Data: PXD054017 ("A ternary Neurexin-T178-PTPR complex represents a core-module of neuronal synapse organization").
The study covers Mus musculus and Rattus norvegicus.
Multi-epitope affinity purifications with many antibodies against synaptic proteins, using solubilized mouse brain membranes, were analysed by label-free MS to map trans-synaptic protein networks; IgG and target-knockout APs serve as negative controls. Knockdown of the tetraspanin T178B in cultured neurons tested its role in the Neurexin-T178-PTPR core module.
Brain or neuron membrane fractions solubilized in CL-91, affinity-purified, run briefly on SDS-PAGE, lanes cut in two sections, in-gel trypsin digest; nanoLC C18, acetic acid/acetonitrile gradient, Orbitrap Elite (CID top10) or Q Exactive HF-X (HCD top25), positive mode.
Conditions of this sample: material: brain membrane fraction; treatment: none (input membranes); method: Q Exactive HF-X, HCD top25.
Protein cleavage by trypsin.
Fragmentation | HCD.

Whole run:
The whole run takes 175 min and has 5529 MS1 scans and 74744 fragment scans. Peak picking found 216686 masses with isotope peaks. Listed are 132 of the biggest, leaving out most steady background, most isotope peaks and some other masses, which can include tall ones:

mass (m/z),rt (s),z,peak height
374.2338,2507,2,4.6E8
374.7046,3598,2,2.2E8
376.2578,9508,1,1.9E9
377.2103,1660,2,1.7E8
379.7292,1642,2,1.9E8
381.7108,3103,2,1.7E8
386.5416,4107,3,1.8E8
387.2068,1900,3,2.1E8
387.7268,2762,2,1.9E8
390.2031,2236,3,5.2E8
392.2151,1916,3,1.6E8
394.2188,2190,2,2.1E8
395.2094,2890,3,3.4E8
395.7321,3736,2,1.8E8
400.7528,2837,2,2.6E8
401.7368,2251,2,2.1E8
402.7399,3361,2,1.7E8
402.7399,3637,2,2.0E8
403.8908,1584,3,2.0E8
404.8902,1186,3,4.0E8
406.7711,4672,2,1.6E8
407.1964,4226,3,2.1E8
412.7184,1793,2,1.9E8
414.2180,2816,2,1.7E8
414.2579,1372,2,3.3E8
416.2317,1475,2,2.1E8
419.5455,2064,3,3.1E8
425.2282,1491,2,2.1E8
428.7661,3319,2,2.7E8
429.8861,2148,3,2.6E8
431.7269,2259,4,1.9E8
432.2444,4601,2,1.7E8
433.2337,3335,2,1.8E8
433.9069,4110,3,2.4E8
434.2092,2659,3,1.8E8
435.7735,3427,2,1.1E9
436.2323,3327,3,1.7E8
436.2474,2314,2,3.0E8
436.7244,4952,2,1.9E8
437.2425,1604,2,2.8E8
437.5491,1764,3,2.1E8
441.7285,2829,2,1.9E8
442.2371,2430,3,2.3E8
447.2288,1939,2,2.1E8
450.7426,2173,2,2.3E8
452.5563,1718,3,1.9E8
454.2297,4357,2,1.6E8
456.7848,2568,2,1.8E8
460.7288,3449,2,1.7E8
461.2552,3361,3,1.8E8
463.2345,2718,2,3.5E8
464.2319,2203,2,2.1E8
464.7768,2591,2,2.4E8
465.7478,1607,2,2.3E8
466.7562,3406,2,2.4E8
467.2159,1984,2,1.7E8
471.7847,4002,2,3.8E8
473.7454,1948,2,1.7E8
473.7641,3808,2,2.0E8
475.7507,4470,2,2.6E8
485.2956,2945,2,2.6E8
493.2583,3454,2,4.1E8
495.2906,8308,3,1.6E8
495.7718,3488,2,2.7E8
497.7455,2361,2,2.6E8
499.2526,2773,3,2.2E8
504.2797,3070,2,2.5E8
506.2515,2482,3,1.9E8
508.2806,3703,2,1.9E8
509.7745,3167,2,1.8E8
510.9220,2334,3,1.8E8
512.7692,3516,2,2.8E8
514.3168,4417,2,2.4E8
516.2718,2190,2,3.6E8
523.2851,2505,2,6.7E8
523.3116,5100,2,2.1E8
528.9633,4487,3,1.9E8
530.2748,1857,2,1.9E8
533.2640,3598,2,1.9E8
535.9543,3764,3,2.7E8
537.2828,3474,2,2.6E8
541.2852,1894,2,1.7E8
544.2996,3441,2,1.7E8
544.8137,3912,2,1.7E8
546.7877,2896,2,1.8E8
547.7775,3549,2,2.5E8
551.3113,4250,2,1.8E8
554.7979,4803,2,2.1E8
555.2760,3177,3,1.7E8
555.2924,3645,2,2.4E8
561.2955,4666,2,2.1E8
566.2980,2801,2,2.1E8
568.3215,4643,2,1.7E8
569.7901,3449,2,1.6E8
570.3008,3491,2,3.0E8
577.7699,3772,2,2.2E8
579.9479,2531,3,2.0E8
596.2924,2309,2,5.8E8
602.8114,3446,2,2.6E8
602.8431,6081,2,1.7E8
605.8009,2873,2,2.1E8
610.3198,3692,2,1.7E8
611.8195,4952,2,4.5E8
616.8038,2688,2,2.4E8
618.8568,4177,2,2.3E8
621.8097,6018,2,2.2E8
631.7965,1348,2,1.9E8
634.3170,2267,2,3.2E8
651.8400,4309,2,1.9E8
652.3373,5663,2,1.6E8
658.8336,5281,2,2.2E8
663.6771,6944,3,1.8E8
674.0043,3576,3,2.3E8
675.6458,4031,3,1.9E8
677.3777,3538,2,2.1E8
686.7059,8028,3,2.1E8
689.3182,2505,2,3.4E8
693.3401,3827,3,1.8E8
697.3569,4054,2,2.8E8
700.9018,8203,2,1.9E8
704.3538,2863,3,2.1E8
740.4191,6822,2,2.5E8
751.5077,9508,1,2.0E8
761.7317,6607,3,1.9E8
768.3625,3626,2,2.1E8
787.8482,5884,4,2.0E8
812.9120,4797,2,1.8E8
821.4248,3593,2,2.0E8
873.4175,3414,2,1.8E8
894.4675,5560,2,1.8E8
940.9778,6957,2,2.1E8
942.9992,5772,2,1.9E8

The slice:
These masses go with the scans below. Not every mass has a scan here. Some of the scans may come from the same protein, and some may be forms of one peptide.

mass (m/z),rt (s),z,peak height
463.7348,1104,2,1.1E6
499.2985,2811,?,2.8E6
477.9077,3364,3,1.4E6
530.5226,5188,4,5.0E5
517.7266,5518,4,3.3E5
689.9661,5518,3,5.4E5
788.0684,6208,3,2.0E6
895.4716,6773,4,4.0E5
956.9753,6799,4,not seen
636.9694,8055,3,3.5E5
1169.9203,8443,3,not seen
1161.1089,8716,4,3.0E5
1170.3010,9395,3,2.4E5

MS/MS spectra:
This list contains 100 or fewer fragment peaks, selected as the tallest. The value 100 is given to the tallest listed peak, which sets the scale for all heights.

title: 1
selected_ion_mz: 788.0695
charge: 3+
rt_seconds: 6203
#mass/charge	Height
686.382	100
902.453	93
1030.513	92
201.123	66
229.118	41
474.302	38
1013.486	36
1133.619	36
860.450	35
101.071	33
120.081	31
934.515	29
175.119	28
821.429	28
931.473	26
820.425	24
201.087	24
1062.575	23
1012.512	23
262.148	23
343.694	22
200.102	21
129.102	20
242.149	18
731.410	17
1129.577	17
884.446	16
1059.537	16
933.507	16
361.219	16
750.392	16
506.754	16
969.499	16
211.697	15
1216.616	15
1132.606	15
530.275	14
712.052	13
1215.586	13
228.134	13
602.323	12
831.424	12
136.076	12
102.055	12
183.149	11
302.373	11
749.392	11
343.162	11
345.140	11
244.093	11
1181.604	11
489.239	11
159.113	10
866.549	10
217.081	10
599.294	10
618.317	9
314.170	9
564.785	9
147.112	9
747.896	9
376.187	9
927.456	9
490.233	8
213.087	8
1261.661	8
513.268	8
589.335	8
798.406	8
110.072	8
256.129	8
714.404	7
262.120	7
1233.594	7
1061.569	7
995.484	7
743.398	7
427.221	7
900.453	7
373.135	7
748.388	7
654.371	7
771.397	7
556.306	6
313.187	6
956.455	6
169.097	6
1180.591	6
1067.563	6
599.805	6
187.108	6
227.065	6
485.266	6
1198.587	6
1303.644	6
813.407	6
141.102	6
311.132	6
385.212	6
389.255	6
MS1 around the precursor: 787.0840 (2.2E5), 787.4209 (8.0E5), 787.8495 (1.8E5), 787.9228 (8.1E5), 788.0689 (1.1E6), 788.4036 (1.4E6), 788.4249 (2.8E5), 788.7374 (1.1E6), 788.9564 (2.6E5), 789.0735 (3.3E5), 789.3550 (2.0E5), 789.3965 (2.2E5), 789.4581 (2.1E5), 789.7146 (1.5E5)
Possible peptides:
#1 DLFNKLEAQSSVQDTPDIVSR, 99%
From: Phosphofurin acidic cluster sorting protein 2 (Pacs2, Q3V3Q7)
Peak labels: y6 = 686.38, y8 = 902.45, y9 = 1030.51, a2 = 201.12, b2 = 229.12, y4 = 474.30, y9-NH3 = 1013.49, b7 = 860.45, immonium Q = 101.07, immonium F = 120.08, y1 = 175.12, b8 = 931.47, y9-H2O = 1012.51, y2 = 262.15, y6++ = 343.69, internal-AQ = 200.10, b6 = 731.41, y10 = 1129.58, y8-H2O = 884.45, b9 = 1059.54, y3 = 361.22, y9-H2O++ = 506.75, y11 = 1216.62, b9++ = 530.28, b11-H2O = 1215.59, internal-VQ = 228.13, immonium E = 102.06, internal-VQD = 343.16, internal-QDT = 345.14, internal-QD = 244.09, precursor++ = 1181.60, internal-SV-CO = 159.11, internal-DT = 217.08, b5 = 618.32, b10-H2O++ = 564.79, b3 = 376.19, b4 = 490.23, internal-PD = 213.09, y5 = 589.34, internal-FN = 262.12, b11 = 1233.59, internal-TPDI = 427.22, internal-SV-H2O = 169.10, y11-H2O++ = 599.81, internal-SV = 187.11, internal-NKLE = 485.27, y11-H2O = 1198.59, y12 = 1303.64, y7-H2O++ = 385.21
Probably co-isolated: AELQAQIAFLQGER [z=2] - b2 = 201.09, b3 = 314.17, y4 = 489.24, b5 = 513.27, y5 = 602.32, y6 = 749.39, y7 = 820.43, y8 = 933.51, y9 = 1061.57, y10 = 1132.61

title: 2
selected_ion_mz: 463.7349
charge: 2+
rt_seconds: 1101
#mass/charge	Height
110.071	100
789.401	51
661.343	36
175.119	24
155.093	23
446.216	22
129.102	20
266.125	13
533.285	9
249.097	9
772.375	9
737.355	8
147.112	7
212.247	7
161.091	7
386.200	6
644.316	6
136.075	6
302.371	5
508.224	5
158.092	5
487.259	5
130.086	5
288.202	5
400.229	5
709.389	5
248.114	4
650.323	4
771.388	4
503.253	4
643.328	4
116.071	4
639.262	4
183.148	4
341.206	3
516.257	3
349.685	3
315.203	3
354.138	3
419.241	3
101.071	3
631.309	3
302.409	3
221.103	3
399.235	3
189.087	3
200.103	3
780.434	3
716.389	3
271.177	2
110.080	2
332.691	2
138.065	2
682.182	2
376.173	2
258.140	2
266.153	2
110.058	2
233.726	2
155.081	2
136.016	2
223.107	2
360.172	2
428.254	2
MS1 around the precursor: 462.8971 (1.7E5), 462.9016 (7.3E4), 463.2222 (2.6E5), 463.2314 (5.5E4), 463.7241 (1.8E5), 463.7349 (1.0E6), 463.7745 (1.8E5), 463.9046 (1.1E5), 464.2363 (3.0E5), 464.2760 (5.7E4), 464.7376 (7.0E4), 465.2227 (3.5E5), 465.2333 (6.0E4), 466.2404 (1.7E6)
Possible peptides:
#1 HQQNMLR, 99%
From: Phosphofurin acidic cluster sorting protein 2 (Pacs2, Q3V3Q7)
Peak labels: immonium H = 110.07, y6 = 789.40, y5 = 661.34, y1 = 175.12, b2 = 266.13, y4 = 533.29, b2-NH3 = 249.10, y6-NH3 = 772.38, y5-NH3 = 644.32, b4 = 508.22, y1-NH3 = 158.09, y2 = 288.20, b2-H2O = 248.11, b5 = 639.26, y4-NH3 = 516.26, y3 = 419.24, immonium Q = 101.07, y2-NH3 = 271.18, b3-H2O = 376.17

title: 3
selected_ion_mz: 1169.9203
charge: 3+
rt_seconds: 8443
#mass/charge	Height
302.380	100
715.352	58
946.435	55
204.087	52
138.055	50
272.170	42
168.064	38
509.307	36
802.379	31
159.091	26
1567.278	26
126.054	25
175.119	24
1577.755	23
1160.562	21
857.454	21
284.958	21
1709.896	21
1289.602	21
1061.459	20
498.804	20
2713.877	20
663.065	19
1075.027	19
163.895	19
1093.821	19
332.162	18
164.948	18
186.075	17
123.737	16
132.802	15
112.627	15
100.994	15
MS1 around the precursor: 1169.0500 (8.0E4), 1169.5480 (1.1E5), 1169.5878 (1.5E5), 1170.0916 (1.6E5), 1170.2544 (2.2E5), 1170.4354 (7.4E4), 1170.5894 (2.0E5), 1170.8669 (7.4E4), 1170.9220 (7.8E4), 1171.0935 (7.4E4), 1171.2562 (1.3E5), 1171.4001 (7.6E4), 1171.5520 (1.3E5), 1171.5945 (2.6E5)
Possible peptides:
#1 LGLPGAPGALNTPVPMNLFATWEVDGSSPSC[+57.0215]VPR, 90%
From: Phosphofurin acidic cluster sorting protein 2 (Pacs2, Q3V3Q7)
Peak labels: y6 = 715.35, y9 = 946.44, y2 = 272.17, b6 = 509.31, y7 = 802.38, immonium W = 159.09, y1 = 175.12, y12 = 1289.60, y10 = 1061.46

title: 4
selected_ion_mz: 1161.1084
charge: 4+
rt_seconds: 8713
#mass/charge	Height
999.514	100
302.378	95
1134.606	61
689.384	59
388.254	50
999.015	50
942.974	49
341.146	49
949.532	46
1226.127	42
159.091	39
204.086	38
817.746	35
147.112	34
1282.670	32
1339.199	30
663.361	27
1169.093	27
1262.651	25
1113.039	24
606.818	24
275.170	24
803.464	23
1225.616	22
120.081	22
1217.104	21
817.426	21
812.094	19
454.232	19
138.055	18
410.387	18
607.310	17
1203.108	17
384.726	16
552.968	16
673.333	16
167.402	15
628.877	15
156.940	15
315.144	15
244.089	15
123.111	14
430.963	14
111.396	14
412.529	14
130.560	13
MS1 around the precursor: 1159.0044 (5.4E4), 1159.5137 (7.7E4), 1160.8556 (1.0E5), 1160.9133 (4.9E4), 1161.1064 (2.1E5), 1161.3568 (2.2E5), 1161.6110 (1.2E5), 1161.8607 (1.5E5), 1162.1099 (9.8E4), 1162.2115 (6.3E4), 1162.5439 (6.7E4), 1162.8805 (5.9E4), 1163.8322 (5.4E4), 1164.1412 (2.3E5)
Possible peptides:
#1 KTVYDQLNHILISDDQLPENIILVNTSDWQGQFLSDVLQK at M+1, 60%
#2 KTVYDQLNHILISDDQ[+0.9840]LPENIILVNTSDWQGQFLSDVLQK, 15%
#3 KTVYDQLNHILISDDQLPEN[+0.9840]IILVNTSDWQGQFLSDVLQK, 5%
From: Phosphofurin acidic cluster sorting protein 2 (Pacs2, Q3V3Q7)
Peak labels for the first candidate: b17++ M+1 = 999.51, y10 = 1134.61, y6 = 689.38, y3 = 388.25, b17++ = 999.02, internal-PEN = 341.15, y8 = 949.53, b21++ M+1 = 1226.13, immonium W = 159.09, b21+++ M+1 = 817.75, y1 = 147.11, b11++ = 663.36, b20++ = 1169.09, y11 = 1262.65, b10++ = 606.82, y2 = 275.17, b21++ = 1225.62, immonium F = 120.08, b21-NH3++ = 1217.10, b21+++ = 817.43, internal-DQLP = 454.23, b5 = 607.31, internal-WQ = 315.14, internal-DQ = 244.09

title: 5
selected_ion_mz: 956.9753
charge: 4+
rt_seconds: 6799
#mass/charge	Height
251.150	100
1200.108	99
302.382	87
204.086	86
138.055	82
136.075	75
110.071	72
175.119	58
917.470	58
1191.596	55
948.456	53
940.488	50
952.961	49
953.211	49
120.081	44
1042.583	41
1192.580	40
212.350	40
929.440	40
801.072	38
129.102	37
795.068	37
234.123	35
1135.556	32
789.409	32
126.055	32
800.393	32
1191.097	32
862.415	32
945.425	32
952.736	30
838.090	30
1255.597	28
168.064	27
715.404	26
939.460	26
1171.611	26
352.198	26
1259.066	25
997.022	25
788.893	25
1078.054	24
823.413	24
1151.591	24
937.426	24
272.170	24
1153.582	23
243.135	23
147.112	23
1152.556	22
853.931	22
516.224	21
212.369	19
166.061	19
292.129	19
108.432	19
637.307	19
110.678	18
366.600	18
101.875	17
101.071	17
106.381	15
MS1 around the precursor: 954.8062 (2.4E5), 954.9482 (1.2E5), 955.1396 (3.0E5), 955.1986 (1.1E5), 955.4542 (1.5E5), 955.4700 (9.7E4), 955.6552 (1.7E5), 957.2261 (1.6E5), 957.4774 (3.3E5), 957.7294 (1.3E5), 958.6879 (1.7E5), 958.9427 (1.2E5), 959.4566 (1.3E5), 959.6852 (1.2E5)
Possible peptides:
#1 LHTNGNQELQYQPGDHLGVFPGNHEDLVNALIER, 90%
From: Nitric oxide synthase 1 (Nos1, Q9Z0J4)
Peak labels: b2 = 251.15, y22++ = 1200.11, immonium Y = 136.08, immonium H = 110.07, y1 = 175.12, y22-NH3++ = 1191.60, y17++ = 940.49, immonium F = 120.08, y9 = 1042.58, b10 = 1135.56, y22+++ = 800.39, y22-H2O++ = 1191.10, y15++ = 862.42, precursor-NH3++++ = 952.74, y23-NH3++ = 1255.60, y6 = 715.40, y10 = 1171.61, b3 = 352.20, b23++ = 1259.07, y18++ = 997.02, y14++ = 788.89, y21++ = 1151.59, y10-H2O = 1153.58, internal-EL = 243.14, y15-NH3++ = 853.93, internal-QY = 292.13, b6 = 637.31, immonium Q = 101.07

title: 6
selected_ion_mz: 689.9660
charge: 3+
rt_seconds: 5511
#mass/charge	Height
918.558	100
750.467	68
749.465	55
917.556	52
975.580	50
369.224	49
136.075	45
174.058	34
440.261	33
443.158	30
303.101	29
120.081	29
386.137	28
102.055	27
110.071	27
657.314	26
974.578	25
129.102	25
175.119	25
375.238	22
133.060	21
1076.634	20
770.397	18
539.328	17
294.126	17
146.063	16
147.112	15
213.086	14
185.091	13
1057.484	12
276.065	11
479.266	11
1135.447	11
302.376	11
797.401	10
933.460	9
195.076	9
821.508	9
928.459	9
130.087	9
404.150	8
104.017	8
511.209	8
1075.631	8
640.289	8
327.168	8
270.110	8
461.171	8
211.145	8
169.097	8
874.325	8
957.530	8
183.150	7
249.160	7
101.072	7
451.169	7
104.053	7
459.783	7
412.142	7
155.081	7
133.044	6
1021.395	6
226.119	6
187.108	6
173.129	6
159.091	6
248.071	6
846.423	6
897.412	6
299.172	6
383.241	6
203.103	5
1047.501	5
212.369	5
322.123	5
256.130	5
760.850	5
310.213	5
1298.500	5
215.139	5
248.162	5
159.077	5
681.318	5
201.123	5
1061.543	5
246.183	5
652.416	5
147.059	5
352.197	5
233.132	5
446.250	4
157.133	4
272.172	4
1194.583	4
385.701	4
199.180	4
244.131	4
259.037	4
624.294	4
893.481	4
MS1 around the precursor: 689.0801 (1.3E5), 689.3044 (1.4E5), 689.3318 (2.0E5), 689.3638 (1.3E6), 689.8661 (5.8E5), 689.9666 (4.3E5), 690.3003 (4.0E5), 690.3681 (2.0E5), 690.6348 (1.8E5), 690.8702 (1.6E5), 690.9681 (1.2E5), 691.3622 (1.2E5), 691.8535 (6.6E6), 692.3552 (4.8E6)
Possible peptides:
#1 DC[+57.0215]TTAHGMFNYIC[+57.0215]NHVK, 99%
From: Nitric oxide synthase 1 (Nos1, Q9Z0J4)
Peak labels: immonium Y = 136.08, immonium F = 120.08, immonium H = 110.07, y5 = 657.31, y1-H2O = 129.10, y6 = 770.40, y1 = 147.11, b2 = 276.07, b10 = 1135.45, y7 = 933.46, y1-NH3 = 130.09, b9++ = 511.21, y5-NH3 = 640.29, b8 = 874.33, immonium M = 104.05, immonium C(cam) = 133.04, b9 = 1021.40, a2 = 248.07, y14++ = 846.42, y3 = 383.24, y8 = 1047.50, b11 = 1298.50, y2 = 246.18, y9 = 1194.58, y6++ = 385.70

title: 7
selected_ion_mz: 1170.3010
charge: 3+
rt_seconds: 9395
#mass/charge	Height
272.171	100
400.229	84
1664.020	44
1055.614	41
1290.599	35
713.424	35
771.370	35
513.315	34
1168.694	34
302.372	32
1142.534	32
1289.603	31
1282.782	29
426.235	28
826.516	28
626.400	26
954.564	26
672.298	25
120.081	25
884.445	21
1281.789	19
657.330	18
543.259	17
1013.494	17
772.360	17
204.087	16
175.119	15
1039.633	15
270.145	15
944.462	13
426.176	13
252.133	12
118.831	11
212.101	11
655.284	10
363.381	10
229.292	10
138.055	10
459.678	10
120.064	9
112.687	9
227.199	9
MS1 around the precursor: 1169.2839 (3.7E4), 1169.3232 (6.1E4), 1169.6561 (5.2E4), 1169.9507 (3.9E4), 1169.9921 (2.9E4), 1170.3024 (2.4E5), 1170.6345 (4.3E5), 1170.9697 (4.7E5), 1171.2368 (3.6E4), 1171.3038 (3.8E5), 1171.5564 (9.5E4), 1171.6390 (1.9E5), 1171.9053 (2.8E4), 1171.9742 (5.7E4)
Possible peptides:
#1 NPTMVEVLEEFPSIQMPATLLLTQLSLLQPR, 99%
From: Nitric oxide synthase 1 (Nos1, Q9Z0J4)
Peak labels: y2 = 272.17, y3 = 400.23, y15 = 1664.02, y9 = 1055.61, b11 M+1 = 1290.60, y6 = 713.42, b7 = 771.37, y4 = 513.32, y10 = 1168.69, b10 = 1142.53, b11 = 1289.60, internal-PSIQ = 426.24, y7 = 826.52, y5 = 626.40, y8 = 954.56, b6 = 672.30, immonium F = 120.08, b8 = 884.45, y11 = 1281.79, internal-PTMVEV = 657.33, b5 = 543.26, b9 = 1013.49, y1 = 175.12, internal-PAT = 270.15, b4-H2O = 426.18, internal-PAT-H2O = 252.13, b2 = 212.10, b6-NH3 = 655.28

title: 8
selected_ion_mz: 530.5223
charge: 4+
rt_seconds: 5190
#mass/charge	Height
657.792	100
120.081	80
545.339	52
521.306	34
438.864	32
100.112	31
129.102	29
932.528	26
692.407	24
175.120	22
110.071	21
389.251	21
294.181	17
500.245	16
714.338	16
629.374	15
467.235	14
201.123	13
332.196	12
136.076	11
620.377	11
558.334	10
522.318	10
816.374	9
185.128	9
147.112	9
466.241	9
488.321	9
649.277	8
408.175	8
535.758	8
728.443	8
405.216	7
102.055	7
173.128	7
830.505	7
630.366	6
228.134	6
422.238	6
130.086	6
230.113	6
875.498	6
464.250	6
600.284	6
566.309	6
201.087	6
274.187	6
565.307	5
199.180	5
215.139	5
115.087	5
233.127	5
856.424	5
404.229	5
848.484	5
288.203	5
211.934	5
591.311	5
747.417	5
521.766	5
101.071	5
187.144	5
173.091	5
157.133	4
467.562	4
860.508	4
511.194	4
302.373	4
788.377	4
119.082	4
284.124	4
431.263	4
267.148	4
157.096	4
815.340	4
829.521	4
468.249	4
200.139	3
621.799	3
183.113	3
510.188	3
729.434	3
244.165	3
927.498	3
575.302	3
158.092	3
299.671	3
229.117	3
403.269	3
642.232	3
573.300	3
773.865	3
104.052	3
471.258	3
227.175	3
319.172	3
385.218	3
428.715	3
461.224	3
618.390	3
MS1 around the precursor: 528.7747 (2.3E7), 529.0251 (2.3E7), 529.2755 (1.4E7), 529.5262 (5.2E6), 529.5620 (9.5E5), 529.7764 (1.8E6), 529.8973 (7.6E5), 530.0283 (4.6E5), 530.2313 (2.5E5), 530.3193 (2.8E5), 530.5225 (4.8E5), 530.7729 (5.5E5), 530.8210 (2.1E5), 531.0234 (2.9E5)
Possible peptides:
#1 LRDDNRYHEDIFGVTLR, 99%
From: Nitric oxide synthase 1 (Nos1, Q9Z0J4)
Peak labels: b10++ = 657.79, immonium F = 120.08, y5 = 545.34, b10+++ = 438.86, internal-GV-CO = 129.10, y6 = 692.41, y1 = 175.12, immonium H = 110.07, y3 = 389.25, b4 = 500.25, b11++ = 714.34, b7++ = 467.24, internal-VT = 201.12, immonium Y = 136.08, b13++ = 816.37, y4 = 488.32, b10-NH3++ = 649.28, b8++ = 535.76, internal-FGVT = 405.22, immonium E = 102.06, internal-VT-CO = 173.13, b9++ = 600.28, internal-TL = 215.14, y2 = 288.20, internal-TL-CO = 187.14, internal-GV = 157.10, internal-VT-H2O = 183.11, y1-NH3 = 158.09, internal-DI = 229.12, b3 = 385.22

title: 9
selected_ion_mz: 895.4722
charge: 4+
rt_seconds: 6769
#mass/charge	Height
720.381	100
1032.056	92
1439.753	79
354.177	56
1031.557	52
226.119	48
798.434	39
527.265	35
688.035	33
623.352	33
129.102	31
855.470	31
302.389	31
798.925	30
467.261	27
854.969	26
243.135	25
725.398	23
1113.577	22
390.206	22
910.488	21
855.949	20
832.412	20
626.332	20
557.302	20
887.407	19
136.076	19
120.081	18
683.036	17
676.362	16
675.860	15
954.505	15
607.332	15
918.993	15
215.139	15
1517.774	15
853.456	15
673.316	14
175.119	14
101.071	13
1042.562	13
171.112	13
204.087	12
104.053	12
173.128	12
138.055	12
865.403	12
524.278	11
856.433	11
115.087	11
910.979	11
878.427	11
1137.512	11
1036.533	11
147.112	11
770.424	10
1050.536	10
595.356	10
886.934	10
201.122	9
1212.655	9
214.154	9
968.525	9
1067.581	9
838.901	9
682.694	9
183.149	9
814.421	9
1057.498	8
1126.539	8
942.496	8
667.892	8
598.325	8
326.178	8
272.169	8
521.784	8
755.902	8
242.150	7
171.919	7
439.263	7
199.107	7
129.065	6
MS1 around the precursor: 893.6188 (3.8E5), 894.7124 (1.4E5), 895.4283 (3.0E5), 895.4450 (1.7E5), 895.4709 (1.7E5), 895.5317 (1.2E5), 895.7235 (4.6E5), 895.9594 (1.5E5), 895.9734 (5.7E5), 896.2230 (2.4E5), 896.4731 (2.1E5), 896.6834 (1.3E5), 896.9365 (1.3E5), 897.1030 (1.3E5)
Possible peptides:
#1 LEGEFKQPIAVSSMPQQIGVPTSSLTQVVHSAGR, 99%
From: Serine/threonine-protein kinase WNK1 (Wnk1, P83741)
Peak labels: y14++ = 720.38, y20++ M+1 = 1032.06, y14 = 1439.75, internal-PQQ = 354.18, y20++ = 1031.56, internal-QP = 226.12, y16++ = 798.43, y5 = 527.27, y20+++ = 688.04, internal-PQQIGV = 623.35, y17++ M+1 = 855.47, y16++ M+1 = 798.93, internal-PQQI = 467.26, y17++ = 854.97, b2 = 243.14, y7 = 725.40, b10 = 1113.58, y4 = 390.21, y18-NH3++ = 910.49, b7 = 832.41, y6 = 626.33, b10++ = 557.30, immonium F = 120.08, y9 = 954.51, y18++ = 918.99, a2 = 215.14, b14 = 1517.77, y8 = 853.46, y1 = 175.12, immonium Q = 101.07, b9 = 1042.56, internal-AV = 171.11, immonium M = 104.05, internal-SL-CO = 173.13, internal-PQQIG = 524.28, y18-NH3++ M+1 = 910.98, internal-SL = 201.12, b11 = 1212.66, internal-QI-CO = 214.15, y10 = 1067.58, b7-H2O = 814.42, b11-NH3++ = 598.33, b9++ = 521.78, internal-QI = 242.15, internal-PT = 199.11, internal-AG = 129.07

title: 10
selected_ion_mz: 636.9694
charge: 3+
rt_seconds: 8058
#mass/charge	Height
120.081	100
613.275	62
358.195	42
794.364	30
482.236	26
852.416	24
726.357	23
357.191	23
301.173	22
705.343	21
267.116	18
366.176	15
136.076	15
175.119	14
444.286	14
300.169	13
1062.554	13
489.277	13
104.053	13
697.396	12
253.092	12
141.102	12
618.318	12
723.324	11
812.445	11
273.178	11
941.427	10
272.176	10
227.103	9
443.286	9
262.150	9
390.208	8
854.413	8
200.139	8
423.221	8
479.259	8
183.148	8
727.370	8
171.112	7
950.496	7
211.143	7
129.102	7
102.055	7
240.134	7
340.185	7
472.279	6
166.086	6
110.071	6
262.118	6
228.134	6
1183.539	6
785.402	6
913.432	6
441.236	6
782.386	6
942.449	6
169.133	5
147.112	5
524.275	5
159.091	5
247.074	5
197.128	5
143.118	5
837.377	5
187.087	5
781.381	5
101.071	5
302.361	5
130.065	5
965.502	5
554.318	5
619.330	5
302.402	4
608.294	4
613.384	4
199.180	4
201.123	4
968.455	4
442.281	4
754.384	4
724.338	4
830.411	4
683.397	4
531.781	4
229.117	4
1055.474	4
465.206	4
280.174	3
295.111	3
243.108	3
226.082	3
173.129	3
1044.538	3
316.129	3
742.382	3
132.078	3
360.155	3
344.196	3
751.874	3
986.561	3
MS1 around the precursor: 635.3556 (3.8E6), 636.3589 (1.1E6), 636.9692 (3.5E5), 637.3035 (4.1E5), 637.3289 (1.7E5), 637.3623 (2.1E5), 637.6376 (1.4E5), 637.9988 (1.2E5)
Possible peptides:
#1 DHLLEDAFNQIMGYSR, 99%
From: E3 ubiquitin-protein ligase HECW2 (Hecw2, Q6I6G8)
Peak labels: immonium F = 120.08, y5 = 613.28, b7 = 794.36, y4 = 482.24, y6 = 726.36, b3 = 366.18, immonium Y = 136.08, y1 = 175.12, immonium M = 104.05, b2 = 253.09, b6 = 723.32, b8 = 941.43, y2 = 262.15, y7 = 854.41, b4 = 479.26, y6 M+1 = 727.37, immonium E = 102.06, b4++ = 240.13, immonium H = 110.07, internal-FN = 262.12, b10 = 1183.54, a8 = 913.43, y7-NH3 = 837.38, immonium Q = 101.07, b5 = 608.29, y8 = 968.46, b6 M+1 = 724.34, b9 = 1055.47, y4-NH3 = 465.21, internal-NQ = 243.11

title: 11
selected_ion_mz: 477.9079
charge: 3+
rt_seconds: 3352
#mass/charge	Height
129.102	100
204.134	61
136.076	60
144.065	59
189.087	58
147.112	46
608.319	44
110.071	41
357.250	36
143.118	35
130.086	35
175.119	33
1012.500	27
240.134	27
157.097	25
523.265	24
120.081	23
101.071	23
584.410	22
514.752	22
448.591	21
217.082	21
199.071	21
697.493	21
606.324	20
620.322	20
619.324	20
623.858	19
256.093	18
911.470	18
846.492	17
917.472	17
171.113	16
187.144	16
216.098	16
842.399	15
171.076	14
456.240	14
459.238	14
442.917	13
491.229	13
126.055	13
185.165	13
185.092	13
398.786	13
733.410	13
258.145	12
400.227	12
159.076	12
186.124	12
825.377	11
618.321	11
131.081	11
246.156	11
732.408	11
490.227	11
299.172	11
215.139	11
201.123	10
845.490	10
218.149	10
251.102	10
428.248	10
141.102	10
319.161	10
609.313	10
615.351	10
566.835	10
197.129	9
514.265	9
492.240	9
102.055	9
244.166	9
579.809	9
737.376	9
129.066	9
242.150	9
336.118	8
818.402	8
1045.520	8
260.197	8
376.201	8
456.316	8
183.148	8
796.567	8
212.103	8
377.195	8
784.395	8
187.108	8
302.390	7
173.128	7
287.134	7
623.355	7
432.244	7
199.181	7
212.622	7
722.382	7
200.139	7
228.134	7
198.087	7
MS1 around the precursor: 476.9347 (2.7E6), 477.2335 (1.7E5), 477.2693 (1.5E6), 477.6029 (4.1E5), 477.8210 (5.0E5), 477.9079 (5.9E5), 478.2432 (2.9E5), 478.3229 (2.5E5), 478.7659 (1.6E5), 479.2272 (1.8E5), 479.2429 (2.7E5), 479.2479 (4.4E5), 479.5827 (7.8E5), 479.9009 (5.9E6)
Possible peptides:
#1 DTGIQVDRDLDGK, 99%
From: Nitric oxide synthase 1 (Nos1, Q9Z0J4)
Peak labels: y1-H2O = 129.10, y2 = 204.13, a2 = 189.09, y1 = 147.11, y11++ = 608.32, y1-NH3 = 130.09, y9++ = 523.27, immonium Q = 101.07, y9-NH3++ = 514.75, b2 = 217.08, b2-H2O = 199.07, b3-H2O = 256.09, y8 = 917.47, internal-IQVD = 456.24, y8++ = 459.24, y2-H2O = 186.12, internal-GIQ = 299.17, y3 = 319.16, y9-H2O++ = 514.27, y10++ = 579.81, y7 = 818.40, y9 = 1045.52, y2-NH3 = 187.11, y4 = 432.24
Probably co-isolated: GTVIKVPLK [z=2] - b2 = 159.08, b3 = 258.15, y2 = 260.20, y3 = 357.25, y4 = 456.32, y5 = 584.41, y6 = 697.49, y7 = 796.57

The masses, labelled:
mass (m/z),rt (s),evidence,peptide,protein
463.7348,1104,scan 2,HQQNMLR,Pacs2
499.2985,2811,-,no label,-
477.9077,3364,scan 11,DTGIQVDRDLDGK,Nos1
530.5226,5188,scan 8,LRDDNRYHEDIFGVTLR,Nos1
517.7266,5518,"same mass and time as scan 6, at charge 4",DC[+57.0215]TTAHGMFNYIC[+57.0215]NHVK,Nos1
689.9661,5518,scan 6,DC[+57.0215]TTAHGMFNYIC[+57.0215]NHVK,Nos1
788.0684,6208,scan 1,DLFNKLEAQSSVQDTPDIVSR,Pacs2
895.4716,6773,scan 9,LEGEFKQPIAVSSMPQQIGVPTSSLTQVVHSAGR,Wnk1
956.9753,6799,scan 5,LHTNGNQELQYQPGDHLGVFPGNHEDLVNALIER,Nos1
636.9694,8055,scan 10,DHLLEDAFNQIMGYSR,Hecw2
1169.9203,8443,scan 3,LGLPGAPGALNTPVPMNLFATWEVDGSSPSC[+57.0215]VPR,Pacs2
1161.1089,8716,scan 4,KTVYDQLNHILISDDQLPENIILVNTSDWQGQFLSDVLQK at M+1 (uncertain),Pacs2
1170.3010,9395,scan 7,NPTMVEVLEEFPSIQMPATLLLTQLSLLQPR,Nos1

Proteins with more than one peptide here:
- Scans 1, 2, 3 and 4: 4 peptides of Phosphofurin acidic cluster sorting protein 2 (Pacs2, Q3V3Q7). These scans cover residues 7-40, 442-481, 587-607 and 817-823 of its 862 residues.
- Scans 5, 6, 7, 8 and 11: 5 peptides of Nitric oxide synthase 1 (Nos1, Q9Z0J4). These scans cover residues 230-242, 431-447, 1017-1050, 1143-1173 and 1384-1400 of its 1429 residues.